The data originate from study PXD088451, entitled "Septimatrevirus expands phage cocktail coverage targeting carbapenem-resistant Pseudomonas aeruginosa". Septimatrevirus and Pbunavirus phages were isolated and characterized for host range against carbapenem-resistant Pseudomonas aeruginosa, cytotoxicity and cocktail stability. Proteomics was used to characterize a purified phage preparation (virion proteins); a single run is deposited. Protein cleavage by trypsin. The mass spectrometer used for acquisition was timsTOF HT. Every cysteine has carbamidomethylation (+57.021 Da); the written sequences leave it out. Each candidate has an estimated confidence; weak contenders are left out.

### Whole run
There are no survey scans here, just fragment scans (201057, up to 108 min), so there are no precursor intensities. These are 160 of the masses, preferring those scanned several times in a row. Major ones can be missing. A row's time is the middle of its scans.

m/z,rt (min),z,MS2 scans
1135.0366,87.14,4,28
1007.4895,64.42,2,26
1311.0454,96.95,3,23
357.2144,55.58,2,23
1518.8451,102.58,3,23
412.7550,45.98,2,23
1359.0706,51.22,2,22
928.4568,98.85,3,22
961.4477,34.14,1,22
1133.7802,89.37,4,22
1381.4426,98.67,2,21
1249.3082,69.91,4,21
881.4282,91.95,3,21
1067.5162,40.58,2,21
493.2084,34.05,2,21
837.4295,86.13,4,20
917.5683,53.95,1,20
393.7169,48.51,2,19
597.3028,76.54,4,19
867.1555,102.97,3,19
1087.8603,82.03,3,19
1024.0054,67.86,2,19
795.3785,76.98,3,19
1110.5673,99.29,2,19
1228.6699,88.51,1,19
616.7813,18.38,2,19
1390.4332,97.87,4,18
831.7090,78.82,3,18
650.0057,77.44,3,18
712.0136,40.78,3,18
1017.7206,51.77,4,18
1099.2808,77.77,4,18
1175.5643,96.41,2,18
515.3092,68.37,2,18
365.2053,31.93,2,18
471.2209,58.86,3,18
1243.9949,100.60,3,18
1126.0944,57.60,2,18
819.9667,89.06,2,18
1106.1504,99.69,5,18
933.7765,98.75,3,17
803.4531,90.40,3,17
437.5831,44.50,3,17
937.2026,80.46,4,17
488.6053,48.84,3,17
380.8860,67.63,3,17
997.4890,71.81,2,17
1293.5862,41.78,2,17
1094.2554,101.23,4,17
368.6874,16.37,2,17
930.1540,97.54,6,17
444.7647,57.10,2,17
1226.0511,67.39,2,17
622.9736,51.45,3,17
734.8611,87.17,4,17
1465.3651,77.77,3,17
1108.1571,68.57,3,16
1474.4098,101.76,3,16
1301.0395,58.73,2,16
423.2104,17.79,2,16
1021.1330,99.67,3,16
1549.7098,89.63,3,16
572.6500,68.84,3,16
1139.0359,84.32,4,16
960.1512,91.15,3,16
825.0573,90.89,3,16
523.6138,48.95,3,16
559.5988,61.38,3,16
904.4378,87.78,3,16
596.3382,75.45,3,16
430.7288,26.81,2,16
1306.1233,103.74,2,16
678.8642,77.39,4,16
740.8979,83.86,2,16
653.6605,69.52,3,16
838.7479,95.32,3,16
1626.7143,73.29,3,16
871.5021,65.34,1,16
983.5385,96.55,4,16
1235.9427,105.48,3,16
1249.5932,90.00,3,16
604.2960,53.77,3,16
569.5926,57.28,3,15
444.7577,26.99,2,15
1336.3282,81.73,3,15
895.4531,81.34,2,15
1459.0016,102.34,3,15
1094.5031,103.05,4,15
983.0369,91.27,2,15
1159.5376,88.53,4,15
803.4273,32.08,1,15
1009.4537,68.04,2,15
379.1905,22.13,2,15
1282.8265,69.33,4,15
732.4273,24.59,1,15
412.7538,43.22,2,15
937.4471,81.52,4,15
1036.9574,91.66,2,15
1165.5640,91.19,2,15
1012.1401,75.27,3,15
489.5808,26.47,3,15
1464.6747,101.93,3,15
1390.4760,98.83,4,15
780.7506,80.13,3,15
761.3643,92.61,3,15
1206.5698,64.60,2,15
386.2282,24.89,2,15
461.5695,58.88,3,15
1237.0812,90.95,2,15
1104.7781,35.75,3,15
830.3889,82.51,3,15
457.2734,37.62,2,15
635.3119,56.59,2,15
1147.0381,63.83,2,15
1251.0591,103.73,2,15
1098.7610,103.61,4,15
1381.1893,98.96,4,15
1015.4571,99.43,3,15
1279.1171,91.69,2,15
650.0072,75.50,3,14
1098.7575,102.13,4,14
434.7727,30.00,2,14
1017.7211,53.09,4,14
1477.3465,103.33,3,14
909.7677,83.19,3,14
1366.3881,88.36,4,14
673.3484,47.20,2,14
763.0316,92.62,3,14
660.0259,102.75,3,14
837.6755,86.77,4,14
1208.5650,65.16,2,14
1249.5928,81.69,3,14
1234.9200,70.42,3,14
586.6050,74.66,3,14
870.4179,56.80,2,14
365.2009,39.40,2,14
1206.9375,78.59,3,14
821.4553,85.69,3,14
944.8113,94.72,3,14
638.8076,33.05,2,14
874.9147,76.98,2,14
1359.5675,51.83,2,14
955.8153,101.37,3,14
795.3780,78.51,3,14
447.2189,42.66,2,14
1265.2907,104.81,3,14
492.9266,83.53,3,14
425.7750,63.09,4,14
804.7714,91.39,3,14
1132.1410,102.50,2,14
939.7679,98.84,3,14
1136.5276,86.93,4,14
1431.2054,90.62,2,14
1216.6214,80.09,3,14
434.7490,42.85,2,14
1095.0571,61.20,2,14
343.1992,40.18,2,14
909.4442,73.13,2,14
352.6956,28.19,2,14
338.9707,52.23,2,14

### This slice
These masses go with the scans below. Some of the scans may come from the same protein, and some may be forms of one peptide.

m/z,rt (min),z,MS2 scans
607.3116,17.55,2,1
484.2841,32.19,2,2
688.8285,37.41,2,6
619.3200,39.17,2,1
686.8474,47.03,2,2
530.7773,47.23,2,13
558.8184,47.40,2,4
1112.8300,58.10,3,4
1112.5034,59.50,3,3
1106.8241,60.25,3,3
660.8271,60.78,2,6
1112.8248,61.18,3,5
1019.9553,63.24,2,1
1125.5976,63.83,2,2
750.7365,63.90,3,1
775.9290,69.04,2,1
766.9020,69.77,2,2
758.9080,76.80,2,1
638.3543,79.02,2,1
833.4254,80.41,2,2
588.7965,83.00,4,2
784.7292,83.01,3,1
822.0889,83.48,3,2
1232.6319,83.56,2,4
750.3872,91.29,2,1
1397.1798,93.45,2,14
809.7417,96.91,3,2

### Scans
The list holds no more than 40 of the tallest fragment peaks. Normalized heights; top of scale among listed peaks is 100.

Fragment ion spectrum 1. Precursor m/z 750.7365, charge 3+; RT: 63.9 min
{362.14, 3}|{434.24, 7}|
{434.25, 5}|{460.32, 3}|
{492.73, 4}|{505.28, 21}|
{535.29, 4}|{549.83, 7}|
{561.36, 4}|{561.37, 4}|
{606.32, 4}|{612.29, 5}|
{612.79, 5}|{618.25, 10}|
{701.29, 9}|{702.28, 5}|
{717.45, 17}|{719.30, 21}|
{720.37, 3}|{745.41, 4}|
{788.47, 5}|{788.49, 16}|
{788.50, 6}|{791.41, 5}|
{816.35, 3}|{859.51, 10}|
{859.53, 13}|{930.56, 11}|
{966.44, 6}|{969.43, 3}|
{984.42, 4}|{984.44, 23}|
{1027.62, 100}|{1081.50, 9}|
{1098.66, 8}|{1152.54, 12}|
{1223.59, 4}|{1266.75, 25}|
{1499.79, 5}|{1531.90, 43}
Peak annotations: 1027.62 (y11) | 1531.90 (y17) | 1266.75 (y14) | 984.44 (b10) | 719.30 (b7) | 505.28 (internal PPAPAA) | 717.45 (y7) | 788.49 (y8) | 859.53 (y9) | 1152.54 (b12) | 930.56 (y10) | 618.25 (b6) | 701.29 (b7-H2O) | 1081.50 (b11) | 1098.66 (y12) | 549.83 (y12^2+) | 966.44 (b10-H2O) | 702.28 (b7-NH3) | 561.36 (y5) | 1223.59 (b13) | 816.35 (b8) | 460.32 (y4) | 362.14 (b3)
Peptide call: MTEAGQTPPAPAAPAAAGVTLTVK [99%]

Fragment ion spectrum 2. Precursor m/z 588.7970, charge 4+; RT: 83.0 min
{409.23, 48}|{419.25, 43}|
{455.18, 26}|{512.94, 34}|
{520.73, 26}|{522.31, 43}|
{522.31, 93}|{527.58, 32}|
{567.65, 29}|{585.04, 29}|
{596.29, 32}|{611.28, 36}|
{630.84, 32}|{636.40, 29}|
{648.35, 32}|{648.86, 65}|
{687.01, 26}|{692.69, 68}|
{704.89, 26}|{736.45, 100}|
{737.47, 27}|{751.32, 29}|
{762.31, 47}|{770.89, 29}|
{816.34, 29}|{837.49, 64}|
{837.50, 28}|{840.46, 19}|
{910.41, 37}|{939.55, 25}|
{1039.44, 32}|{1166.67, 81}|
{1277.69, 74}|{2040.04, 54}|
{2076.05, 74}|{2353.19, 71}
Peak annotations: 736.45 (y6) | 522.31 (y4) | 1166.67 (y10) | 2076.05 (y17) | 1277.69 (y11-H2O) | 692.69 (y17^3+) | 409.23 (y3) | 419.25 (y7^2+) | 648.35 (y11^2+) | 816.34 (b6) | 837.50 (y7) | 520.73 (b8-NH3^2+) | 704.89 (y12^2+)
Peptide call: FETDHWQLEEVTTTLLHPR [99%]

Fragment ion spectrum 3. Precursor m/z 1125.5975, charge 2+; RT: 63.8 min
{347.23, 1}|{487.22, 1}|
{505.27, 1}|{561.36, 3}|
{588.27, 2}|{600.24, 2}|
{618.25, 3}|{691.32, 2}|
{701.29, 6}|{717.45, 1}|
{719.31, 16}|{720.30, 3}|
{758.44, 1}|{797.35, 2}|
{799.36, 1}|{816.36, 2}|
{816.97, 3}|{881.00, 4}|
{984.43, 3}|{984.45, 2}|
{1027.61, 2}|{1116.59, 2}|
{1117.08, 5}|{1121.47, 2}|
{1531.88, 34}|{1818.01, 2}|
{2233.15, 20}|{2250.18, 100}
Same neutral mass as scan 1, at another charge and at about the same time. Recurring here: scan 1's b6, b7, b8, b10, y5, y7, y11 and y17.
Peak annotations: 2250.18 (prec) | 1531.88 (y17) | 719.31 (b7) | 701.29 (b7-H2O) | 1117.08 (prec-NH3^2+) | 881.00 (y19^2+) | 816.97 (y18^2+) | 561.36 (y5) | 618.25 (b6) | 1116.59 (prec-H2O^2+) | 1818.01 (y20) | 816.36 (b8) | 1027.61 (y11) | 600.24 (b6-H2O) | 984.45 (b10) | 347.23 (y3) | 717.45 (y7)
Peptide call: MTEAGQTPPAPAAPAAAGVTLTVK [90%]

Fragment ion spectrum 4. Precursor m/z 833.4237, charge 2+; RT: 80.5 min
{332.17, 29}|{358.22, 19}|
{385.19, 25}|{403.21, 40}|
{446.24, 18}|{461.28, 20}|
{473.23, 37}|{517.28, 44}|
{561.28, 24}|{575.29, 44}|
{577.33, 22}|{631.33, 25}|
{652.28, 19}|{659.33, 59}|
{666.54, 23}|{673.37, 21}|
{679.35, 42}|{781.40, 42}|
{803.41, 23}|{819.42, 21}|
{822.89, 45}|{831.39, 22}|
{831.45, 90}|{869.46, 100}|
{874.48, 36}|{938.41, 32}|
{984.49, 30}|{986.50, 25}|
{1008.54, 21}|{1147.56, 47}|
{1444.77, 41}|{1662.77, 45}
Peak annotations: 869.46 (y8) | 659.33 (y6) | 1147.56 (y10) | 679.35 (b6) | 1444.77 (y13) | 403.21 (b4) | 984.49 (y9) | 332.17 (b3) | 986.50 (b9-H2O) | 385.19 (b4-H2O) | 461.28 (internal IALY)
Peptide call: SMIALYDPIGPAMQR at M+3 [99%]

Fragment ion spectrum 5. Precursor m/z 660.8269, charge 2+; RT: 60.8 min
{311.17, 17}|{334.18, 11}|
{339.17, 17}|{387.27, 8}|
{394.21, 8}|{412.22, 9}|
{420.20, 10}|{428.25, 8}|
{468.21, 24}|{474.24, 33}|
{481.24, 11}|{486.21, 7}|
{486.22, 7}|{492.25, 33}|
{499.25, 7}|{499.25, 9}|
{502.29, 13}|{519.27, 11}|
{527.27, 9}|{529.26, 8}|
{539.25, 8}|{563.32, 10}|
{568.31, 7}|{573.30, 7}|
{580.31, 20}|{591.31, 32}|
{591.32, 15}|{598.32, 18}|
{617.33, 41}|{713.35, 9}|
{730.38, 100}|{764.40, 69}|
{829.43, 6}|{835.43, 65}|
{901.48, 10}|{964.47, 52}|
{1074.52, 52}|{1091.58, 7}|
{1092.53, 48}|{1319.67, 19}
Peak annotations: 764.40 (y6) | 835.43 (y7) | 1074.52 (y9-H2O) | 964.47 (y8) | 1092.53 (y9) | 617.33 (y5) | 468.21 (b4-H2O) | 339.17 (b3-H2O) | 502.29 (y4) | 539.25 (b5-H2O) | 387.27 (y3) | 486.22 (b4)
Peptide call: EVQEAFDDVIR [99%]

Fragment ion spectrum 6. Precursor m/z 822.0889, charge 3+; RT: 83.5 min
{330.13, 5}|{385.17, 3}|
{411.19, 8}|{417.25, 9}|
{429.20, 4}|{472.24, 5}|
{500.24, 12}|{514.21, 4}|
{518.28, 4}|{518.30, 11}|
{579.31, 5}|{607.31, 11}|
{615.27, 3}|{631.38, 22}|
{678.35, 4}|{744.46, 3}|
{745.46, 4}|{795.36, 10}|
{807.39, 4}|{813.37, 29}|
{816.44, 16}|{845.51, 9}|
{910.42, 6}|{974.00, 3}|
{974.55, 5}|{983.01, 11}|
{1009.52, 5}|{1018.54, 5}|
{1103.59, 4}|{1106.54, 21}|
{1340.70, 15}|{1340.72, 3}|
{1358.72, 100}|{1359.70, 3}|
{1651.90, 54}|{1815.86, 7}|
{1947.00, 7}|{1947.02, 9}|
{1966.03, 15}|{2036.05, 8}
Peak annotations: 1358.72 (y12) | 1651.90 (y15) | 813.37 (b8) | 631.38 (y5) | 1106.54 (b11) | 1340.70 (y12-H2O) | 500.24 (b5) | 607.31 (internal PSEPPV) | 518.30 (y4) | 983.01 (y18^2+) | 795.36 (b8-H2O) | 845.51 (y7) | 417.25 (y3) | 411.19 (b4-H2O) | 2036.05 (y19) | 1815.86 (b18-H2O) | 910.42 (b9) | 974.55 (y8) | 1018.54 (y19^2+) | 1009.52 (y19-H2O^2+) | 330.13 (b3) | 579.31 (y10-NH3^2+) | 514.21 (internal PSAEE) | 1103.59 (y9) | 429.20 (b4) | 615.27 (internal PSAEET) | 385.17 (internal APSE) | 744.46 (y6) | 974.00 (y18-H2O^2+)
Peptide call: EEAVAPSEPPVPSAEETLLTEIR [99%]

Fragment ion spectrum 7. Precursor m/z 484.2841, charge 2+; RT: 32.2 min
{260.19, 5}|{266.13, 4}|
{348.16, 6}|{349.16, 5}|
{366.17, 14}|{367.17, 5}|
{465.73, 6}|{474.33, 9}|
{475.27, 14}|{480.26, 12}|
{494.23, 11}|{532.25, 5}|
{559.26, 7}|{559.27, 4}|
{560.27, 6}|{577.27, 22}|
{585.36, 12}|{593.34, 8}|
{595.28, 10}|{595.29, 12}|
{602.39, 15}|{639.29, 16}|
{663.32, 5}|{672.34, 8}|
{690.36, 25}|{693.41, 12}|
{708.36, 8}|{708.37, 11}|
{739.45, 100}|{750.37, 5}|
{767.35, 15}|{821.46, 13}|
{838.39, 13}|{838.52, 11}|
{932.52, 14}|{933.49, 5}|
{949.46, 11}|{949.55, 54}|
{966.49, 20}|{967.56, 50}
Peak annotations: 739.45 (y6) | 967.56 (prec) | 690.36 (b6-H2O) | 577.27 (b5-H2O) | 602.39 (y5) | 475.27 (prec-H2O^2+) | 366.17 (b3) | 821.46 (b7) | 480.26 (internal HQTL) | 585.36 (y5-NH3) | 595.29 (b5) | 838.52 (y7) | 494.23 (b4) | 708.37 (b6) | 474.33 (y4) | 348.16 (b3-H2O) | 260.19 (y2) | 367.17 (internal HQT) | 266.13 (internal HQ)
Peptide call: EVHQTLLK [99%]

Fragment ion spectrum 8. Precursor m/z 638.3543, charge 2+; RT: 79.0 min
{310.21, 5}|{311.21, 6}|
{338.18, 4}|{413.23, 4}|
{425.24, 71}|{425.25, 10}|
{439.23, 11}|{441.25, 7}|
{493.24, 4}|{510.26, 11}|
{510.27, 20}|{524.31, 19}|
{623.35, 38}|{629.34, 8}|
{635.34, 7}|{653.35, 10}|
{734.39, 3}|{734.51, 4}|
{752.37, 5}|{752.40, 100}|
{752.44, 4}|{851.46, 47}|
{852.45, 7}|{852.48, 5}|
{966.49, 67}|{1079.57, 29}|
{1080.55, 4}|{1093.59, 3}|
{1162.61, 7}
Peak annotations: 752.40 (y6) | 623.35 (y5) | 510.27 (y4) | 524.31 (b5) | 439.23 (y3) | 653.35 (b6) | 629.34 (prec-H2O^2+) | 1162.61 (y10) | 635.34 (b6-H2O) | 493.24 (y4-NH3) | 338.18 (y2) | 734.39 (y6-H2O) | 1093.59 (y9)
Peptide call: LS[Dehydrated]LDIEIATYR [80%]; alternatively LSLD[Dehydrated]IEIATYR [10%]

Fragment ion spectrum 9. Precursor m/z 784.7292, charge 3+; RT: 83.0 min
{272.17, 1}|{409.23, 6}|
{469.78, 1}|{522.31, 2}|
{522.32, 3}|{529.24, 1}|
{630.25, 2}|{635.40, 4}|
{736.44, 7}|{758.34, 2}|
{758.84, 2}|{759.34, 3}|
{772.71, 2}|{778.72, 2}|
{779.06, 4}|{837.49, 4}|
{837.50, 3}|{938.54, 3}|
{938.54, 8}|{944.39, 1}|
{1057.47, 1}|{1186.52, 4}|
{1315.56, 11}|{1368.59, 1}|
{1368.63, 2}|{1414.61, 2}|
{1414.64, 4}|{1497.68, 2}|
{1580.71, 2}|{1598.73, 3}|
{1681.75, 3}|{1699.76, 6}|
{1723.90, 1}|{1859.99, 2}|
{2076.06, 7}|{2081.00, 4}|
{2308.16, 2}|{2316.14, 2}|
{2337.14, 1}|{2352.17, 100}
The same neutral mass as scan 2, at another charge and at about the same time. Recurring here: that scan's y3, y4, y6, y7 and y17.
Peak annotations: 2352.17 (prec) | 1315.56 (b10) | 938.54 (y8) | 736.44 (y6) | 2076.06 (y17) | 1699.76 (b14-H2O) | 409.23 (y3) | 2081.00 (b17) | 837.49 (y7) | 1186.52 (b9) | 635.40 (y5) | 1414.64 (b11) | 779.06 (prec-NH3^3+) | 759.34 (b12^2+ 2nd isotope) | 522.32 (y4) | 1598.73 (b13-H2O) | 1497.68 (b12-H2O) | 1859.99 (y15) | 758.84 (b12^2+ isotope) | 758.34 (b12^2+) | 778.72 (prec-H2O^3+) | 630.25 (b5) | 529.24 (b8^2+) | 944.39 (b7) | 469.78 (y8^2+) | 1057.47 (b8) | 272.17 (y2)
Peptide call: FETDHWQLEEVTTTLLHPR [99%]

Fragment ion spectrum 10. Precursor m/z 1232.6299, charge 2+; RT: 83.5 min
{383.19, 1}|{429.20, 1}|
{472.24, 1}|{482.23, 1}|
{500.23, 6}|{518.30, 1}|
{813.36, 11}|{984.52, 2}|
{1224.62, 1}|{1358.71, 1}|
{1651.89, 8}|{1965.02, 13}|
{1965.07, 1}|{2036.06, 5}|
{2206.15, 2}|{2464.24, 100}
The same neutral mass as scan 6, in a different charge state and at about the same time. Recurring here: scan 6's b4, b5, b8, y4, y12, y15 and y19.
Peak annotations: 2464.24 (prec) | 1965.02 (y18) | 813.36 (b8) | 1651.89 (y15) | 500.23 (b5) | 2036.06 (y19) | 2206.15 (y21) | 472.24 (a5) | 482.23 (b5-H2O) | 1358.71 (y12) | 518.30 (y4) | 429.20 (b4)
Peptide call: EEAVAPSEPPVPSAEETLLTEIR [90%]

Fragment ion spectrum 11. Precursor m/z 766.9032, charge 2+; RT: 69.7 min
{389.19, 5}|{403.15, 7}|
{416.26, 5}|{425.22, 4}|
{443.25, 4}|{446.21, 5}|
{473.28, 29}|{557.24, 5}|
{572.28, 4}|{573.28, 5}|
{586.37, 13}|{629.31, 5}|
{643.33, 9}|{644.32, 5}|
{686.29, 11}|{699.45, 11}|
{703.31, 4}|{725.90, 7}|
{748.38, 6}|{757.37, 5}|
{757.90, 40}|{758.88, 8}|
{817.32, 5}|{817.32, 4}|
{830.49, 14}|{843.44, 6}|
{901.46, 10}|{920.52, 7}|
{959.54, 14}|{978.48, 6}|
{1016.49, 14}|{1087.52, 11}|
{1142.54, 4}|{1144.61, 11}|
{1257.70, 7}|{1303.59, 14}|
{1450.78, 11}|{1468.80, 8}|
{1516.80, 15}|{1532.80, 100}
Peak annotations: 1532.80 (prec) | 757.90 (prec-H2O^2+) | 473.28 (y4) | 830.49 (y7) | 959.54 (y8) | 586.37 (y5) | 686.29 (b6-NH3) | 699.45 (y6) | 1144.61 (y10) | 1257.70 (y11) | 416.26 (y3) | 389.19 (b3) | 446.21 (b4) | 557.24 (b5-NH3) | 817.32 (b7-NH3) | 703.31 (b6)
Peptide call: QM[Oxidation]LGQEMLIGQLR [99%]

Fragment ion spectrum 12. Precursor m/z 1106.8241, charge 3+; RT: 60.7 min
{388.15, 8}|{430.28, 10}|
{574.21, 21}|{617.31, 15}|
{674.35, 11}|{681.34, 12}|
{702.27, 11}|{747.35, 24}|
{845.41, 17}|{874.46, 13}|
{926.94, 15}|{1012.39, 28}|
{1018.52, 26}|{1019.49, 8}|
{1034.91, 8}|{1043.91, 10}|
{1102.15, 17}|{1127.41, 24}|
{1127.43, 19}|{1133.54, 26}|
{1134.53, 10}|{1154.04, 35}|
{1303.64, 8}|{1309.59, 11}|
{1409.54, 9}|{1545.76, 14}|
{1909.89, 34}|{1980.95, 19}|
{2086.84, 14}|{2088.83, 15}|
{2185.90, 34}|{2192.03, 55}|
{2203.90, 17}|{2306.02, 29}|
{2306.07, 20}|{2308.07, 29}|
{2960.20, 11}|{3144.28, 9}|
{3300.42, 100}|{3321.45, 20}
Peak annotations: 2192.03 (y23) | 1154.04 (y24^2+) | 1909.89 (y20) | 2185.90 (b26) | 1012.39 (b13) | 1018.52 (y10) | 1133.54 (y11) | 574.21 (b7) | 1980.95 (y21) | 1127.43 (b14) | 845.41 (y18^2+) | 926.94 (y19^2+) | 2086.84 (b25) | 874.46 (y8) | 674.35 (y6) | 702.27 (b9) | 2960.20 (b34) | 430.28 (y4) | 3144.28 (b36) | 1409.54 (b17) | 388.15 (b5) | 1303.64 (y13)
Peptide call: GGDASGEGAN[Ammonia-loss]GGVDPNAGYGANSGAVDGSLSDEAALR [70%]

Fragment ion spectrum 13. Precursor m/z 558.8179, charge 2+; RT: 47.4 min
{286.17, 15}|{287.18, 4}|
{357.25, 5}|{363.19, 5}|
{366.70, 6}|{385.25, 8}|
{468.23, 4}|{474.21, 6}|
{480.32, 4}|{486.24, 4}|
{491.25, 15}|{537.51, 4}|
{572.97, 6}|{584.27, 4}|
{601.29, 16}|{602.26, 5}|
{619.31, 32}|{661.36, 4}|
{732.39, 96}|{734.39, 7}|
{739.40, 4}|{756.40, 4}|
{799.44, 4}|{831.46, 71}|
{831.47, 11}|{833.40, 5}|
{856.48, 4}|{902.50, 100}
Peak annotations: 902.50 (y8) | 732.39 (y6) | 831.46 (y7) | 619.31 (y5) | 286.17 (b3) | 491.25 (y4) | 385.25 (b4) | 366.70 (y6^2+) | 363.19 (y3) | 480.32 (b5-H2O)
Peptide call: TLAVLQQDTK [99%]

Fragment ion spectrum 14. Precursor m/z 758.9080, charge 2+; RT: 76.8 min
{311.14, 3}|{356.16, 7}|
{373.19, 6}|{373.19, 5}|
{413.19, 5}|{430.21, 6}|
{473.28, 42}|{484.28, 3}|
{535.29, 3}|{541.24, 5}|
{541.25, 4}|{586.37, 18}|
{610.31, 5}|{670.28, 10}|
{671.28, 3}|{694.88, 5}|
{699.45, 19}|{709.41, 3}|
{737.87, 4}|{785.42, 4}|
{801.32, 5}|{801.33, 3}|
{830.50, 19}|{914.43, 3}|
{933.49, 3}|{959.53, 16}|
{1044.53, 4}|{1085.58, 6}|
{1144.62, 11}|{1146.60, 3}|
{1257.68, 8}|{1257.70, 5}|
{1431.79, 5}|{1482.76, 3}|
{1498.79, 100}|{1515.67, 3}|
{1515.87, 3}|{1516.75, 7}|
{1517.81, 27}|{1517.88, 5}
Against scan 11, the neutral mass is about 15.99 Da lighter. Recurring here: that scan's y4, y5, y6, y7, y8, y10 and y11. Shifted by that mass: that scan's b3 to 373.19, b4 to 430.21.
Peak annotations: 473.28 (y4) | 699.45 (y6) | 830.50 (y7) | 586.37 (y5) | 959.53 (y8) | 1144.62 (y10) | 670.28 (b6-NH3) | 356.16 (b3-NH3) | 430.21 (b4) | 1257.70 (y11) | 694.88 (y12^2+) | 373.19 (b3) | 541.24 (b5-NH3) | 413.19 (b4-NH3) | 1044.53 (b9) | 914.43 (b8-NH3) | 535.29 (y9-H2O^2+) | 801.33 (b7-NH3)
Peptide call: QMLGQEMLIGQLR [99%]

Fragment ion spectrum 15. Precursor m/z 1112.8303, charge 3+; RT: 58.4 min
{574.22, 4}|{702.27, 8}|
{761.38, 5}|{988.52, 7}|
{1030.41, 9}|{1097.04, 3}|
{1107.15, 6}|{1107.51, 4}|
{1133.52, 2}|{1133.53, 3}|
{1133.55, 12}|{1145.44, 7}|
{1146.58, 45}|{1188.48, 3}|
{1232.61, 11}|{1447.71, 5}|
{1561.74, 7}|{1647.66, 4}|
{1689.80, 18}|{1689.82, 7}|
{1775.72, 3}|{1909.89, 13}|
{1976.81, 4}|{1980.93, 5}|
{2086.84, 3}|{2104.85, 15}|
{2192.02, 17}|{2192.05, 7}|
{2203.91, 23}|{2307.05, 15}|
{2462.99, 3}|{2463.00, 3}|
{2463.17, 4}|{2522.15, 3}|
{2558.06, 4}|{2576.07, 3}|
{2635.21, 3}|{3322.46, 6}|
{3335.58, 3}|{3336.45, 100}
Peak annotations: 3336.45 (prec) | 2203.91 (b26) | 1689.80 (y18) | 2192.02 (y23) | 2307.05 (y24) | 2104.85 (b25) | 1909.89 (y20) | 1133.55 (y11) | 1232.61 (y12) | 1030.41 (b13) | 702.27 (b9) | 1561.74 (y16) | 1145.44 (b14) | 1107.15 (prec-NH3^3+) | 761.38 (y7) | 1447.71 (y15) | 1980.93 (y21) | 2558.06 (b30-H2O) | 1647.66 (b19) | 574.22 (b7) | 2463.17 (y26) | 2086.84 (b25-H2O) | 2635.21 (y28) | 2462.99 (b29) | 1775.72 (b21) | 2576.07 (b30)
Peptide call: GGDASGEGAN[Deamidated]GGVDPNAGYGANSGAVDGSLSDEAALR [85%]

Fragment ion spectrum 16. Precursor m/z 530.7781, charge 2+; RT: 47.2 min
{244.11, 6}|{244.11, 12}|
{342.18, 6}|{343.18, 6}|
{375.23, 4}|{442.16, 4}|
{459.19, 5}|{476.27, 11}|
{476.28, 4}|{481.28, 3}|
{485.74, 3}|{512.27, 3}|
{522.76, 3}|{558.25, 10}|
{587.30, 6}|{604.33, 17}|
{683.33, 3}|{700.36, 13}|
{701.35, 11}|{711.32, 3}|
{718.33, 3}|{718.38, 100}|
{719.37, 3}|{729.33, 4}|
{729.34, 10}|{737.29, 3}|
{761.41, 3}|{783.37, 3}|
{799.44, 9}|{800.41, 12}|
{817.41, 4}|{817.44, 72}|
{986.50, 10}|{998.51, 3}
Peak annotations: 718.38 (y6) | 817.44 (y7) | 604.33 (y5) | 700.36 (y6-H2O) | 800.41 (y7-NH3) | 701.35 (y6-NH3) | 476.27 (y4) | 986.50 (y8-NH3) | 799.44 (y7-H2O) | 587.30 (y5-NH3) | 244.11 (b2) | 342.18 (internal VNQ) | 459.19 (internal NQTD) | 375.23 (y3)
Peptide call: GWVNQTDLK [99%]

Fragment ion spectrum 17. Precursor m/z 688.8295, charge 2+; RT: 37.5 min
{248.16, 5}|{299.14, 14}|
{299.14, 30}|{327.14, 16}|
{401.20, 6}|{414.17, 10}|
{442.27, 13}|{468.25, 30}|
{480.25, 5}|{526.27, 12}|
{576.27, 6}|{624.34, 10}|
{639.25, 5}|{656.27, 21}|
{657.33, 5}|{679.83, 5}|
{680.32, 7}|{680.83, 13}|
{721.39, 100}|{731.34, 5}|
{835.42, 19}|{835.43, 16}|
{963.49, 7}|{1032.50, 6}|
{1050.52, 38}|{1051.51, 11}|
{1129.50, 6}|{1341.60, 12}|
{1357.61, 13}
Peak annotations: 721.39 (y7) | 1050.52 (y10) | 299.14 (a2) | 468.25 (y4) | 656.27 (b5) | 327.14 (b2) | 835.43 (y8) | 624.34 (y6) | 414.17 (b3) | 963.49 (y9) | 680.32 (prec-NH3^2+) | 1129.50 (b10) | 1032.50 (y10-H2O) | 639.25 (b5-NH3) | 679.83 (prec-H2O^2+) | 248.16 (y2)
Peptide call: YYSQNPGVGYTK [99%]

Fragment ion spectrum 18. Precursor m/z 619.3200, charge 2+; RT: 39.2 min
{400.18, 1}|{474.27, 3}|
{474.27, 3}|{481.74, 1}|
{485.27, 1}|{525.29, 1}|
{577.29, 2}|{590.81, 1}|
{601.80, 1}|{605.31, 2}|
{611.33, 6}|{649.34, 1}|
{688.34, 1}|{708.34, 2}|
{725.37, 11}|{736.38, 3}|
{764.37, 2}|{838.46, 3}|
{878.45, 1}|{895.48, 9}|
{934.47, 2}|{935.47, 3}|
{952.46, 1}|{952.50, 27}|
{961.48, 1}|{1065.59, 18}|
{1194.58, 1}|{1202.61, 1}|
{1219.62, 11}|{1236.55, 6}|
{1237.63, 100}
Peak annotations: 1237.63 (prec) | 952.50 (y9) | 1065.59 (y10) | 725.37 (y6) | 895.48 (y8) | 611.33 (y5) | 474.27 (y4) | 935.47 (y9-NH3) | 838.46 (y7) | 736.38 (a8) | 764.37 (b8) | 708.34 (y6-NH3) | 934.47 (b10) | 400.18 (b5) | 878.45 (y8-NH3) | 590.81 (y11^2+)
Peptide call: GDIGGINHGLER [99%]

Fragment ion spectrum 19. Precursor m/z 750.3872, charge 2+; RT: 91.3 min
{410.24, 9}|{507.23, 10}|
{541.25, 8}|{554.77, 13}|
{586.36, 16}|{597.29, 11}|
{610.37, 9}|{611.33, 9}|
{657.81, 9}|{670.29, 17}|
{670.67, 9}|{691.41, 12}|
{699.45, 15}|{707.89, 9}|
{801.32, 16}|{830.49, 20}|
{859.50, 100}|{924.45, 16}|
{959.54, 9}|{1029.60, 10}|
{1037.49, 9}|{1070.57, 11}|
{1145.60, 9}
Compared with scan 14, this peptide measures about 17.04 Da lighter. Shared peaks include scan 14's y5, y6, y7 and y8.
Peak annotations: 830.49 (y7) | 670.29 (b6) | 801.32 (b7) | 586.36 (y5) | 699.45 (y6) | 1070.57 (y9-NH3) | 959.54 (y8) | 541.25 (b5)
Peptide call: [Gln->pyro-Glu]-QMLGQEMLIGQLR [90%]

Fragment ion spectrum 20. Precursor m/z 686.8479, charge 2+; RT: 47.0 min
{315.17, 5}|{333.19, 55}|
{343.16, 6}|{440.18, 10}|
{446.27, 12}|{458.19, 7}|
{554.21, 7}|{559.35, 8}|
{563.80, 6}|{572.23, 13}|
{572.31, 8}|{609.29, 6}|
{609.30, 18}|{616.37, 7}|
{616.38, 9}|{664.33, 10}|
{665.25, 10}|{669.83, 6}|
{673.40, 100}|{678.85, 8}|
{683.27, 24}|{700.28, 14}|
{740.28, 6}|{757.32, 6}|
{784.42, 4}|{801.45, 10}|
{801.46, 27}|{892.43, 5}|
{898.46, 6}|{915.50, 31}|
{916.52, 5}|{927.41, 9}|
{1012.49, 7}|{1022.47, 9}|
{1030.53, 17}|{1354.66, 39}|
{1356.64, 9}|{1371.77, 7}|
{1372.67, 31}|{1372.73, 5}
Peak annotations: 673.40 (y7) | 333.19 (y3) | 915.50 (y9) | 1372.67 (prec) | 801.46 (y8) | 683.27 (b7-NH3) | 1030.53 (y10) | 700.28 (b7) | 572.23 (b6) | 446.27 (y4) | 440.18 (b5-H2O) | 927.41 (b10) | 616.38 (y6) | 1022.47 (b11-H2O) | 572.31 (y11^2+) | 559.35 (y5) | 458.19 (b5) | 554.21 (b6-H2O) | 740.28 (b8-NH3) | 757.32 (b8) | 343.16 (b4) | 898.46 (y9-NH3) | 563.80 (y11-NH3^2+) | 315.17 (a4) | 784.42 (y8-NH3)
Peptide call: GGDLDNQGGLISAR [99%]

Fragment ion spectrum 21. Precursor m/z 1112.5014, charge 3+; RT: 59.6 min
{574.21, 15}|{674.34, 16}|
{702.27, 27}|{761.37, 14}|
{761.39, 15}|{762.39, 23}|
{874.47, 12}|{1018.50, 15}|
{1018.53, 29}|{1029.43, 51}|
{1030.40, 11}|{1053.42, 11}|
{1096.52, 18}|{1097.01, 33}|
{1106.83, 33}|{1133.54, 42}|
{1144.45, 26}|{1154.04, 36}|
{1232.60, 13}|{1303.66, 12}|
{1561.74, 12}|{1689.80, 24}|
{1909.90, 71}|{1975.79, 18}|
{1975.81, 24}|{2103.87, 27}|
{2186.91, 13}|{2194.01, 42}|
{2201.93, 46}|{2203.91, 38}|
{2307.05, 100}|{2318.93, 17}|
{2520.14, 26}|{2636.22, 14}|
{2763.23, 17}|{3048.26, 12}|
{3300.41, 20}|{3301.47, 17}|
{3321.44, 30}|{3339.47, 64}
Compared with scan 15, the neutral mass is about 0.99 Da lighter. The peaks in common include scan 15's b9, y7, y11, y12, y16, y18, y20 and y24. Shifted by that mass: that scan's b13 to 1029.43, b14 to 1144.45, b25 to 2103.87.
Peak annotations: 2307.05 (y24) | 1909.90 (y20) | 1029.43 (b13) | 1133.54 (y11) | 1154.04 (y24^2+) | 1106.83 (prec-NH3^3+) | 1018.53 (y10) | 702.27 (b9) | 2103.87 (b25) | 1144.45 (b14) | 2520.14 (y27) | 1689.80 (y18) | 1975.81 (b23) | 1096.52 (y23^2+) | 674.34 (y6) | 574.21 (b7) | 761.37 (y7) | 1232.60 (y12) | 1303.66 (y13) | 3048.26 (b35) | 1561.74 (y16) | 874.47 (y8)
Peptide call: GGDASGEGANGGVDPNAGYGANSGAVDGSLSDEAALR [90%]

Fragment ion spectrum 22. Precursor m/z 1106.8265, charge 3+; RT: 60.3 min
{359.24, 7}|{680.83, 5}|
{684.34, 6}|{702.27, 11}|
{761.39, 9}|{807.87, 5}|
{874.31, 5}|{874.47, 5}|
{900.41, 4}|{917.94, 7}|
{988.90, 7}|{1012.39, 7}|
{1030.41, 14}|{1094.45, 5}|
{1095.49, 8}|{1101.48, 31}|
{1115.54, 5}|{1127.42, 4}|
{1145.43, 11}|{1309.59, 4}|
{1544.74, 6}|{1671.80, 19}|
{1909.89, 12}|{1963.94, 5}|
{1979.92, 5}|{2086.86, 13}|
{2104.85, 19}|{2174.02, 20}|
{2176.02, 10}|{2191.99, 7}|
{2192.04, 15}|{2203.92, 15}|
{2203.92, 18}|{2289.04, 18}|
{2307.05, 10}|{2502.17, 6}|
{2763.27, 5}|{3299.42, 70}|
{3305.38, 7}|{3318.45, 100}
Peak annotations: 3318.45 (prec) | 2174.02 (y23-H2O) | 1671.80 (y18-H2O) | 2289.04 (y24-H2O) | 2192.04 (y23) | 2086.86 (b25) | 1909.89 (y20) | 702.27 (b9) | 2307.05 (y24) | 761.39 (y7) | 359.24 (y3) | 917.94 (y19-H2O^2+) | 1012.39 (b13) | 1544.74 (y16-NH3) | 2502.17 (y27-H2O) | 874.47 (y8) | 1115.54 (y11-H2O) | 680.83 (y14^2+) | 1127.42 (b14)
Peptide call: GGDASGEGAN[Ammonia-loss]GGVDPNAGYGANSGAVDGSLSDEAALR [35%]

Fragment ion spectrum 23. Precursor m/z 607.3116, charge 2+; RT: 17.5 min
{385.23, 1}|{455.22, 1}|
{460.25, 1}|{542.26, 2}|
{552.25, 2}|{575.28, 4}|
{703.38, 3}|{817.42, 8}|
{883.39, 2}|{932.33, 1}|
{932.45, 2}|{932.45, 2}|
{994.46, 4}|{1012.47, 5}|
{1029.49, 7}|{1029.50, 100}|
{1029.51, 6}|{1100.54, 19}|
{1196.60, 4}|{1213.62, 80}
Peak annotations: 1029.50 (y9) | 1213.62 (prec) | 1100.54 (y10) | 817.42 (y7) | 1012.47 (y9-NH3) | 575.28 (y5) | 703.38 (y6) | 932.45 (y8) | 542.26 (y10-NH3^2+) | 460.25 (y4) | 455.22 (internal PDNK)
Peptide call: IAPDNKDGQQK [99%]

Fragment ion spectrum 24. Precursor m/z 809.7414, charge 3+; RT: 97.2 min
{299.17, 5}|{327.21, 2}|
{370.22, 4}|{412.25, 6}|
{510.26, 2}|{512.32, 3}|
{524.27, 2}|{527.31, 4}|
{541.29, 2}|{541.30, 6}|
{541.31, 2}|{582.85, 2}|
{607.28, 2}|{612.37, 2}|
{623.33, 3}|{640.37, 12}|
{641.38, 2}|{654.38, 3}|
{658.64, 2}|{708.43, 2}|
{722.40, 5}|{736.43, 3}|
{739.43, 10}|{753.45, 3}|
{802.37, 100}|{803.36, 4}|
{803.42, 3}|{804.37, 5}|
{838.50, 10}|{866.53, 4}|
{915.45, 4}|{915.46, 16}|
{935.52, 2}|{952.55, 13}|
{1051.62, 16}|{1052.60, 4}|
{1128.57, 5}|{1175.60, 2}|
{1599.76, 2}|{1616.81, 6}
Peak annotations: none
Peptide call: unknown

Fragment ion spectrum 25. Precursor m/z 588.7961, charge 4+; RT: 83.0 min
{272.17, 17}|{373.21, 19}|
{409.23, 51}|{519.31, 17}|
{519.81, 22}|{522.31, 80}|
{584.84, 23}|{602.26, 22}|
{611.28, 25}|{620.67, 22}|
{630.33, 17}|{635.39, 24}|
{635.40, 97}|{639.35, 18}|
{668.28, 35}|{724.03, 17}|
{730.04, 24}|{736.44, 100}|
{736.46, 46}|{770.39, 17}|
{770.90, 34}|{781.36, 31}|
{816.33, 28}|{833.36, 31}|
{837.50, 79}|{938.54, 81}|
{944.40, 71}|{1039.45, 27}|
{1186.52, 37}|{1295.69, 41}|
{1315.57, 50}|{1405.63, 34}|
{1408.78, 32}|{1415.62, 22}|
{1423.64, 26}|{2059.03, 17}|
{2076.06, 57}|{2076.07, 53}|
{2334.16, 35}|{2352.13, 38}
The same precursor as scan 2 and at about the same time. Shared peaks include scan 2's b6, y3, y4, y6, y7 and y17.
Peak annotations: 736.44 (y6) | 635.40 (y5) | 938.54 (y8) | 522.31 (y4) | 837.50 (y7) | 944.40 (b7) | 2076.06 (y17) | 409.23 (y3) | 1315.57 (b10) | 1295.69 (y11) | 1186.52 (b9) | 1408.78 (y12) | 816.33 (b6) | 1039.45 (b8-H2O) | 620.67 (y15^3+) | 639.35 (y11-H2O^2+) | 2059.03 (y17-NH3) | 272.17 (y2) | 519.31 (y9^2+)
Peptide call: FETDHWQLEEVTTTLLHPR [99%]

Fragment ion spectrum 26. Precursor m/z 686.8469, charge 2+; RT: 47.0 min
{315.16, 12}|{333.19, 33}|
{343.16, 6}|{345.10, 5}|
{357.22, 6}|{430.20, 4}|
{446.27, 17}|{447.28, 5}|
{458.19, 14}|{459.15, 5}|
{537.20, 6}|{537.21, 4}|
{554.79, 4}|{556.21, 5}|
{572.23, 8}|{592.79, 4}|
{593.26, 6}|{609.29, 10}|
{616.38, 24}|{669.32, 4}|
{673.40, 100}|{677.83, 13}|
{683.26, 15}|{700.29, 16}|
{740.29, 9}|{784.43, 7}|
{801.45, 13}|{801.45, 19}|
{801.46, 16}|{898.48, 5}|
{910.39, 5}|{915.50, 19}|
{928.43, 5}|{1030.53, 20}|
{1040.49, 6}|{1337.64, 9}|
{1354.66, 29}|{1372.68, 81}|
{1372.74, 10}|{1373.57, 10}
Same precursor as scan 20 and at about the same time. Recurring here: scan 20's b7, y3, y4, y6, y7, y8, y9 and y10.
Peak annotations: 673.40 (y7) | 1372.68 (prec) | 333.19 (y3) | 616.38 (y6) | 1030.53 (y10) | 915.50 (y9) | 801.45 (y8) | 446.27 (y4) | 700.29 (b7) | 683.26 (b7-NH3) | 458.19 (b5) | 677.83 (prec-H2O^2+) | 740.29 (b8-NH3) | 572.23 (b6) | 784.43 (y8-NH3) | 343.16 (b4) | 910.39 (b10-NH3) | 898.48 (y9-NH3)
Peptide call: GGDLDNQGGLISAR [99%]

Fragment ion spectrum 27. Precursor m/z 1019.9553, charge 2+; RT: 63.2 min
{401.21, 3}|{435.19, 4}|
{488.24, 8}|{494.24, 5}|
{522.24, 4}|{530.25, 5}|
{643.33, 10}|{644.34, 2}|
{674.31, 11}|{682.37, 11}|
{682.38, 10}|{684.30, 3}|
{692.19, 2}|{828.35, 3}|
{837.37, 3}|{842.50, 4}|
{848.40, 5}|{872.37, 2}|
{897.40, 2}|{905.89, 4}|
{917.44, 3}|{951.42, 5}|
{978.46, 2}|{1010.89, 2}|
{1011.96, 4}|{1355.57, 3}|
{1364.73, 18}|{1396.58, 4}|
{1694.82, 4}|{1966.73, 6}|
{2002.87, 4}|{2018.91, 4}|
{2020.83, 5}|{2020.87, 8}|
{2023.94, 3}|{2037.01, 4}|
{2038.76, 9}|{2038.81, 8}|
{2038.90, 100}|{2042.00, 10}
Peak annotations: 2038.90 (prec) | 674.31 (y6) | 643.33 (b6) | 488.24 (y4) | 530.25 (b5) | 951.42 (y8) | 905.89 (y16^2+) | 1396.58 (y12) | 837.37 (y7) | 401.21 (y3) | 897.40 (y16-NH3^2+)
Peptide call: IDTAELGDSWNYGESPER [90%]

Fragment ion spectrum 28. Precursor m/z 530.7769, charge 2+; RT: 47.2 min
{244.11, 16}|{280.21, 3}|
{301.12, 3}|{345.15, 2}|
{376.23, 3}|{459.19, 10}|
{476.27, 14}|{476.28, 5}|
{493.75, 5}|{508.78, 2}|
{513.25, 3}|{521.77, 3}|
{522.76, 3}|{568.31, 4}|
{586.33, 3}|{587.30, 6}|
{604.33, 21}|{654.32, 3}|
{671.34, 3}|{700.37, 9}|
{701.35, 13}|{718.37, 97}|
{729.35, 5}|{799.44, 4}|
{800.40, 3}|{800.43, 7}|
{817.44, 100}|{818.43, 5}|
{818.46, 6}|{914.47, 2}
Same precursor as scan 16 and at about the same time. Shared peaks include that scan's b2, y4, y5, y6 and y7.
Peak annotations: 817.44 (y7) | 718.37 (y6) | 604.33 (y5) | 244.11 (b2) | 476.27 (y4) | 701.35 (y6-NH3) | 459.19 (internal NQTD) | 700.37 (y6-H2O) | 800.43 (y7-NH3) | 587.30 (y5-NH3) | 493.75 (y8-NH3^2+) | 799.44 (y7-H2O) | 586.33 (y5-H2O) | 521.77 (prec-H2O^2+)
Peptide call: GWVNQTDLK [99%]

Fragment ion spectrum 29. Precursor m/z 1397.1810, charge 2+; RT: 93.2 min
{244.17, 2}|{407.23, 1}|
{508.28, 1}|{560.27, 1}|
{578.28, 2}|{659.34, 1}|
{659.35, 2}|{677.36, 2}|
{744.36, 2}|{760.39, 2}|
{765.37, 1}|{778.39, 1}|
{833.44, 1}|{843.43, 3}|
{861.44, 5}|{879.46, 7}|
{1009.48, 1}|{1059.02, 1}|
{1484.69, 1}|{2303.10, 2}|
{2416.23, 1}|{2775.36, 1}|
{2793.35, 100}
Peak annotations: none
Peptide call: no reliable match

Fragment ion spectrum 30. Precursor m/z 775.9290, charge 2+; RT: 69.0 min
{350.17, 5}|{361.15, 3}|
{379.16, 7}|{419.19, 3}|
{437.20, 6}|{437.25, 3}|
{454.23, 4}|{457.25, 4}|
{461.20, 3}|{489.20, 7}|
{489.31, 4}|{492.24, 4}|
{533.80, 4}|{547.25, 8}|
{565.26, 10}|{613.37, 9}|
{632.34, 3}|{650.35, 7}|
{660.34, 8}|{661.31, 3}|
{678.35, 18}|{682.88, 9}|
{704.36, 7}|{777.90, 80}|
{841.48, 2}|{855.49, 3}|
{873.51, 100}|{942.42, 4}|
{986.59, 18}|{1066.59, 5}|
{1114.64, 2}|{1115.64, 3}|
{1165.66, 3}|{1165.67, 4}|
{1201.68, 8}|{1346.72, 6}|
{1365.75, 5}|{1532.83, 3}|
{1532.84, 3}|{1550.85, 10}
Peak annotations: 873.51 (y9) | 986.59 (y10) | 678.35 (b6) | 1550.85 (prec) | 565.26 (b5) | 682.88 (y13^2+) | 1201.68 (y12) | 547.25 (b5-H2O) | 660.34 (b6-H2O) | 650.35 (a6) | 379.16 (internal YSQ) | 437.20 (b4) | 1346.72 (y13-H2O) | 350.17 (b3) | 489.31 (y5) | 492.24 (internal YSQL) | 361.15 (internal YSQ-H2O) | 437.25 (y9^2+) | 1115.64 (y11 isotope) | 661.31 (b6-NH3) | 855.49 (y9-H2O) | 419.19 (b4-H2O) | 1114.64 (y11)
Peptide call: SVYSQLPSSLTLAGK [90%]

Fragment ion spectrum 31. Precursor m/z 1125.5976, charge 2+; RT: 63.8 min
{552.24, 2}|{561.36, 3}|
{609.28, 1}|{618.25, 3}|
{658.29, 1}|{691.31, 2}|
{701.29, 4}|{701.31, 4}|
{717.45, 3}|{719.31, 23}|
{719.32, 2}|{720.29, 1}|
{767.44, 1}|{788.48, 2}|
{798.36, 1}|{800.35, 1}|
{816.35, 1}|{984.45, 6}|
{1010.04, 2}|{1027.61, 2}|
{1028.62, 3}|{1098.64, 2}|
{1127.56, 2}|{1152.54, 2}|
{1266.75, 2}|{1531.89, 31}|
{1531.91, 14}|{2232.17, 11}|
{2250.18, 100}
Same precursor as scan 3 and at about the same time. Shared peaks include scan 3's b6, b7, b8, b10, y5, y7, y11 and y17.
Peak annotations: 2250.18 (prec) | 1531.89 (y17) | 719.31 (b7) | 984.45 (b10) | 701.29 (b7-H2O) | 1028.62 (y11 isotope) | 561.36 (y5) | 717.45 (y7) | 618.25 (b6) | 1027.61 (y11) | 1266.75 (y14) | 691.31 (a7) | 788.48 (y8) | 1098.64 (y12) | 1152.54 (b12) | 816.35 (b8) | 798.36 (b8-H2O)
Peptide call: MTEAGQTPPAPAAPAAAGVTLTVK [90%]

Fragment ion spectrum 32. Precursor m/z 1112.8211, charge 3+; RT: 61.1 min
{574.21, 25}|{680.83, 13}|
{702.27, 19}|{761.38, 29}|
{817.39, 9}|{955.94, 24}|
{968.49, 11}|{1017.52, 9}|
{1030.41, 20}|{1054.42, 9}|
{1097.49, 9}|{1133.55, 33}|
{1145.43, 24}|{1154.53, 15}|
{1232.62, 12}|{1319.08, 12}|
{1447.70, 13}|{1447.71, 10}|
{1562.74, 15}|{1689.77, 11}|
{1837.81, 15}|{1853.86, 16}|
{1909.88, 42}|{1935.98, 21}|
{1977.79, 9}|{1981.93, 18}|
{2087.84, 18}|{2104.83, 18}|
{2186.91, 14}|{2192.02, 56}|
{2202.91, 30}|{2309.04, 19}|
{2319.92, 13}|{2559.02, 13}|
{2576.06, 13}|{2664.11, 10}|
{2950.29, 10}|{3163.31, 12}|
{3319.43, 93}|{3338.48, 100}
Same precursor as scan 15, but 3 min later. Shared peaks include that scan's b25, b30, y7, y11, y12, y15, y20 and y23.
Peak annotations: 2192.02 (y23) | 1909.88 (y20) | 1133.55 (y11) | 761.38 (y7) | 574.21 (b7) | 1145.43 (b14) | 1030.41 (b13) | 702.27 (b9) | 2104.83 (b25) | 2087.84 (b25-NH3) | 2186.91 (b26-NH3) | 680.83 (y14^2+) | 1447.70 (y15) | 2576.06 (b30) | 2559.02 (b30-NH3) | 1232.62 (y12)
Peptide call: GGDASGEGAN[Deamidated]GGVDPNAGYGANSGAVDGSLSDEAALR [80%]; alternatively GGDASGEGANGGVDPNAGYGAN[Deamidated]SGAVDGSLSDEAALR [10%]

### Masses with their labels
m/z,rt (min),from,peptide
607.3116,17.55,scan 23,IAPDNKDGQQK
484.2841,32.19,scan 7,EVHQTLLK
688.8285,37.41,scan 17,YYSQNPGVGYTK
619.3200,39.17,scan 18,GDIGGINHGLER
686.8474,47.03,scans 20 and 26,GGDLDNQGGLISAR
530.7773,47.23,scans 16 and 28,GWVNQTDLK
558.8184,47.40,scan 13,TLAVLQQDTK
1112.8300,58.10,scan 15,GGDASGEGAN[Deamidated]GGVDPNAGYGANSGAVDGSLSDEAALR
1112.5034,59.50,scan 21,GGDASGEGANGGVDPNAGYGANSGAVDGSLSDEAALR
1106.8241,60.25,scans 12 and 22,GGDASGEGAN[Ammonia-loss]GGVDPNAGYGANSGAVDGSLSDEAALR (uncertain)
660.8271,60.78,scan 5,EVQEAFDDVIR
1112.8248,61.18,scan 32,GGDASGEGAN[Deamidated]GGVDPNAGYGANSGAVDGSLSDEAALR (site uncertain)
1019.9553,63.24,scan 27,IDTAELGDSWNYGESPER
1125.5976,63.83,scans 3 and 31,MTEAGQTPPAPAAPAAAGVTLTVK
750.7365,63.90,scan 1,MTEAGQTPPAPAAPAAAGVTLTVK
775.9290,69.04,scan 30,SVYSQLPSSLTLAGK
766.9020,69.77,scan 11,QM[Oxidation]LGQEMLIGQLR
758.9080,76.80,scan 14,QMLGQEMLIGQLR
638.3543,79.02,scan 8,LS[Dehydrated]LDIEIATYR (site uncertain)
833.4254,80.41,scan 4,SMIALYDPIGPAMQR at M+3
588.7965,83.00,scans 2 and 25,FETDHWQLEEVTTTLLHPR
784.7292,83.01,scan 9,FETDHWQLEEVTTTLLHPR
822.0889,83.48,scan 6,EEAVAPSEPPVPSAEETLLTEIR
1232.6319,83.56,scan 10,EEAVAPSEPPVPSAEETLLTEIR
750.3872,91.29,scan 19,[Gln->pyro-Glu]-QMLGQEMLIGQLR
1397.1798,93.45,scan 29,no label
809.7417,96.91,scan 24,no label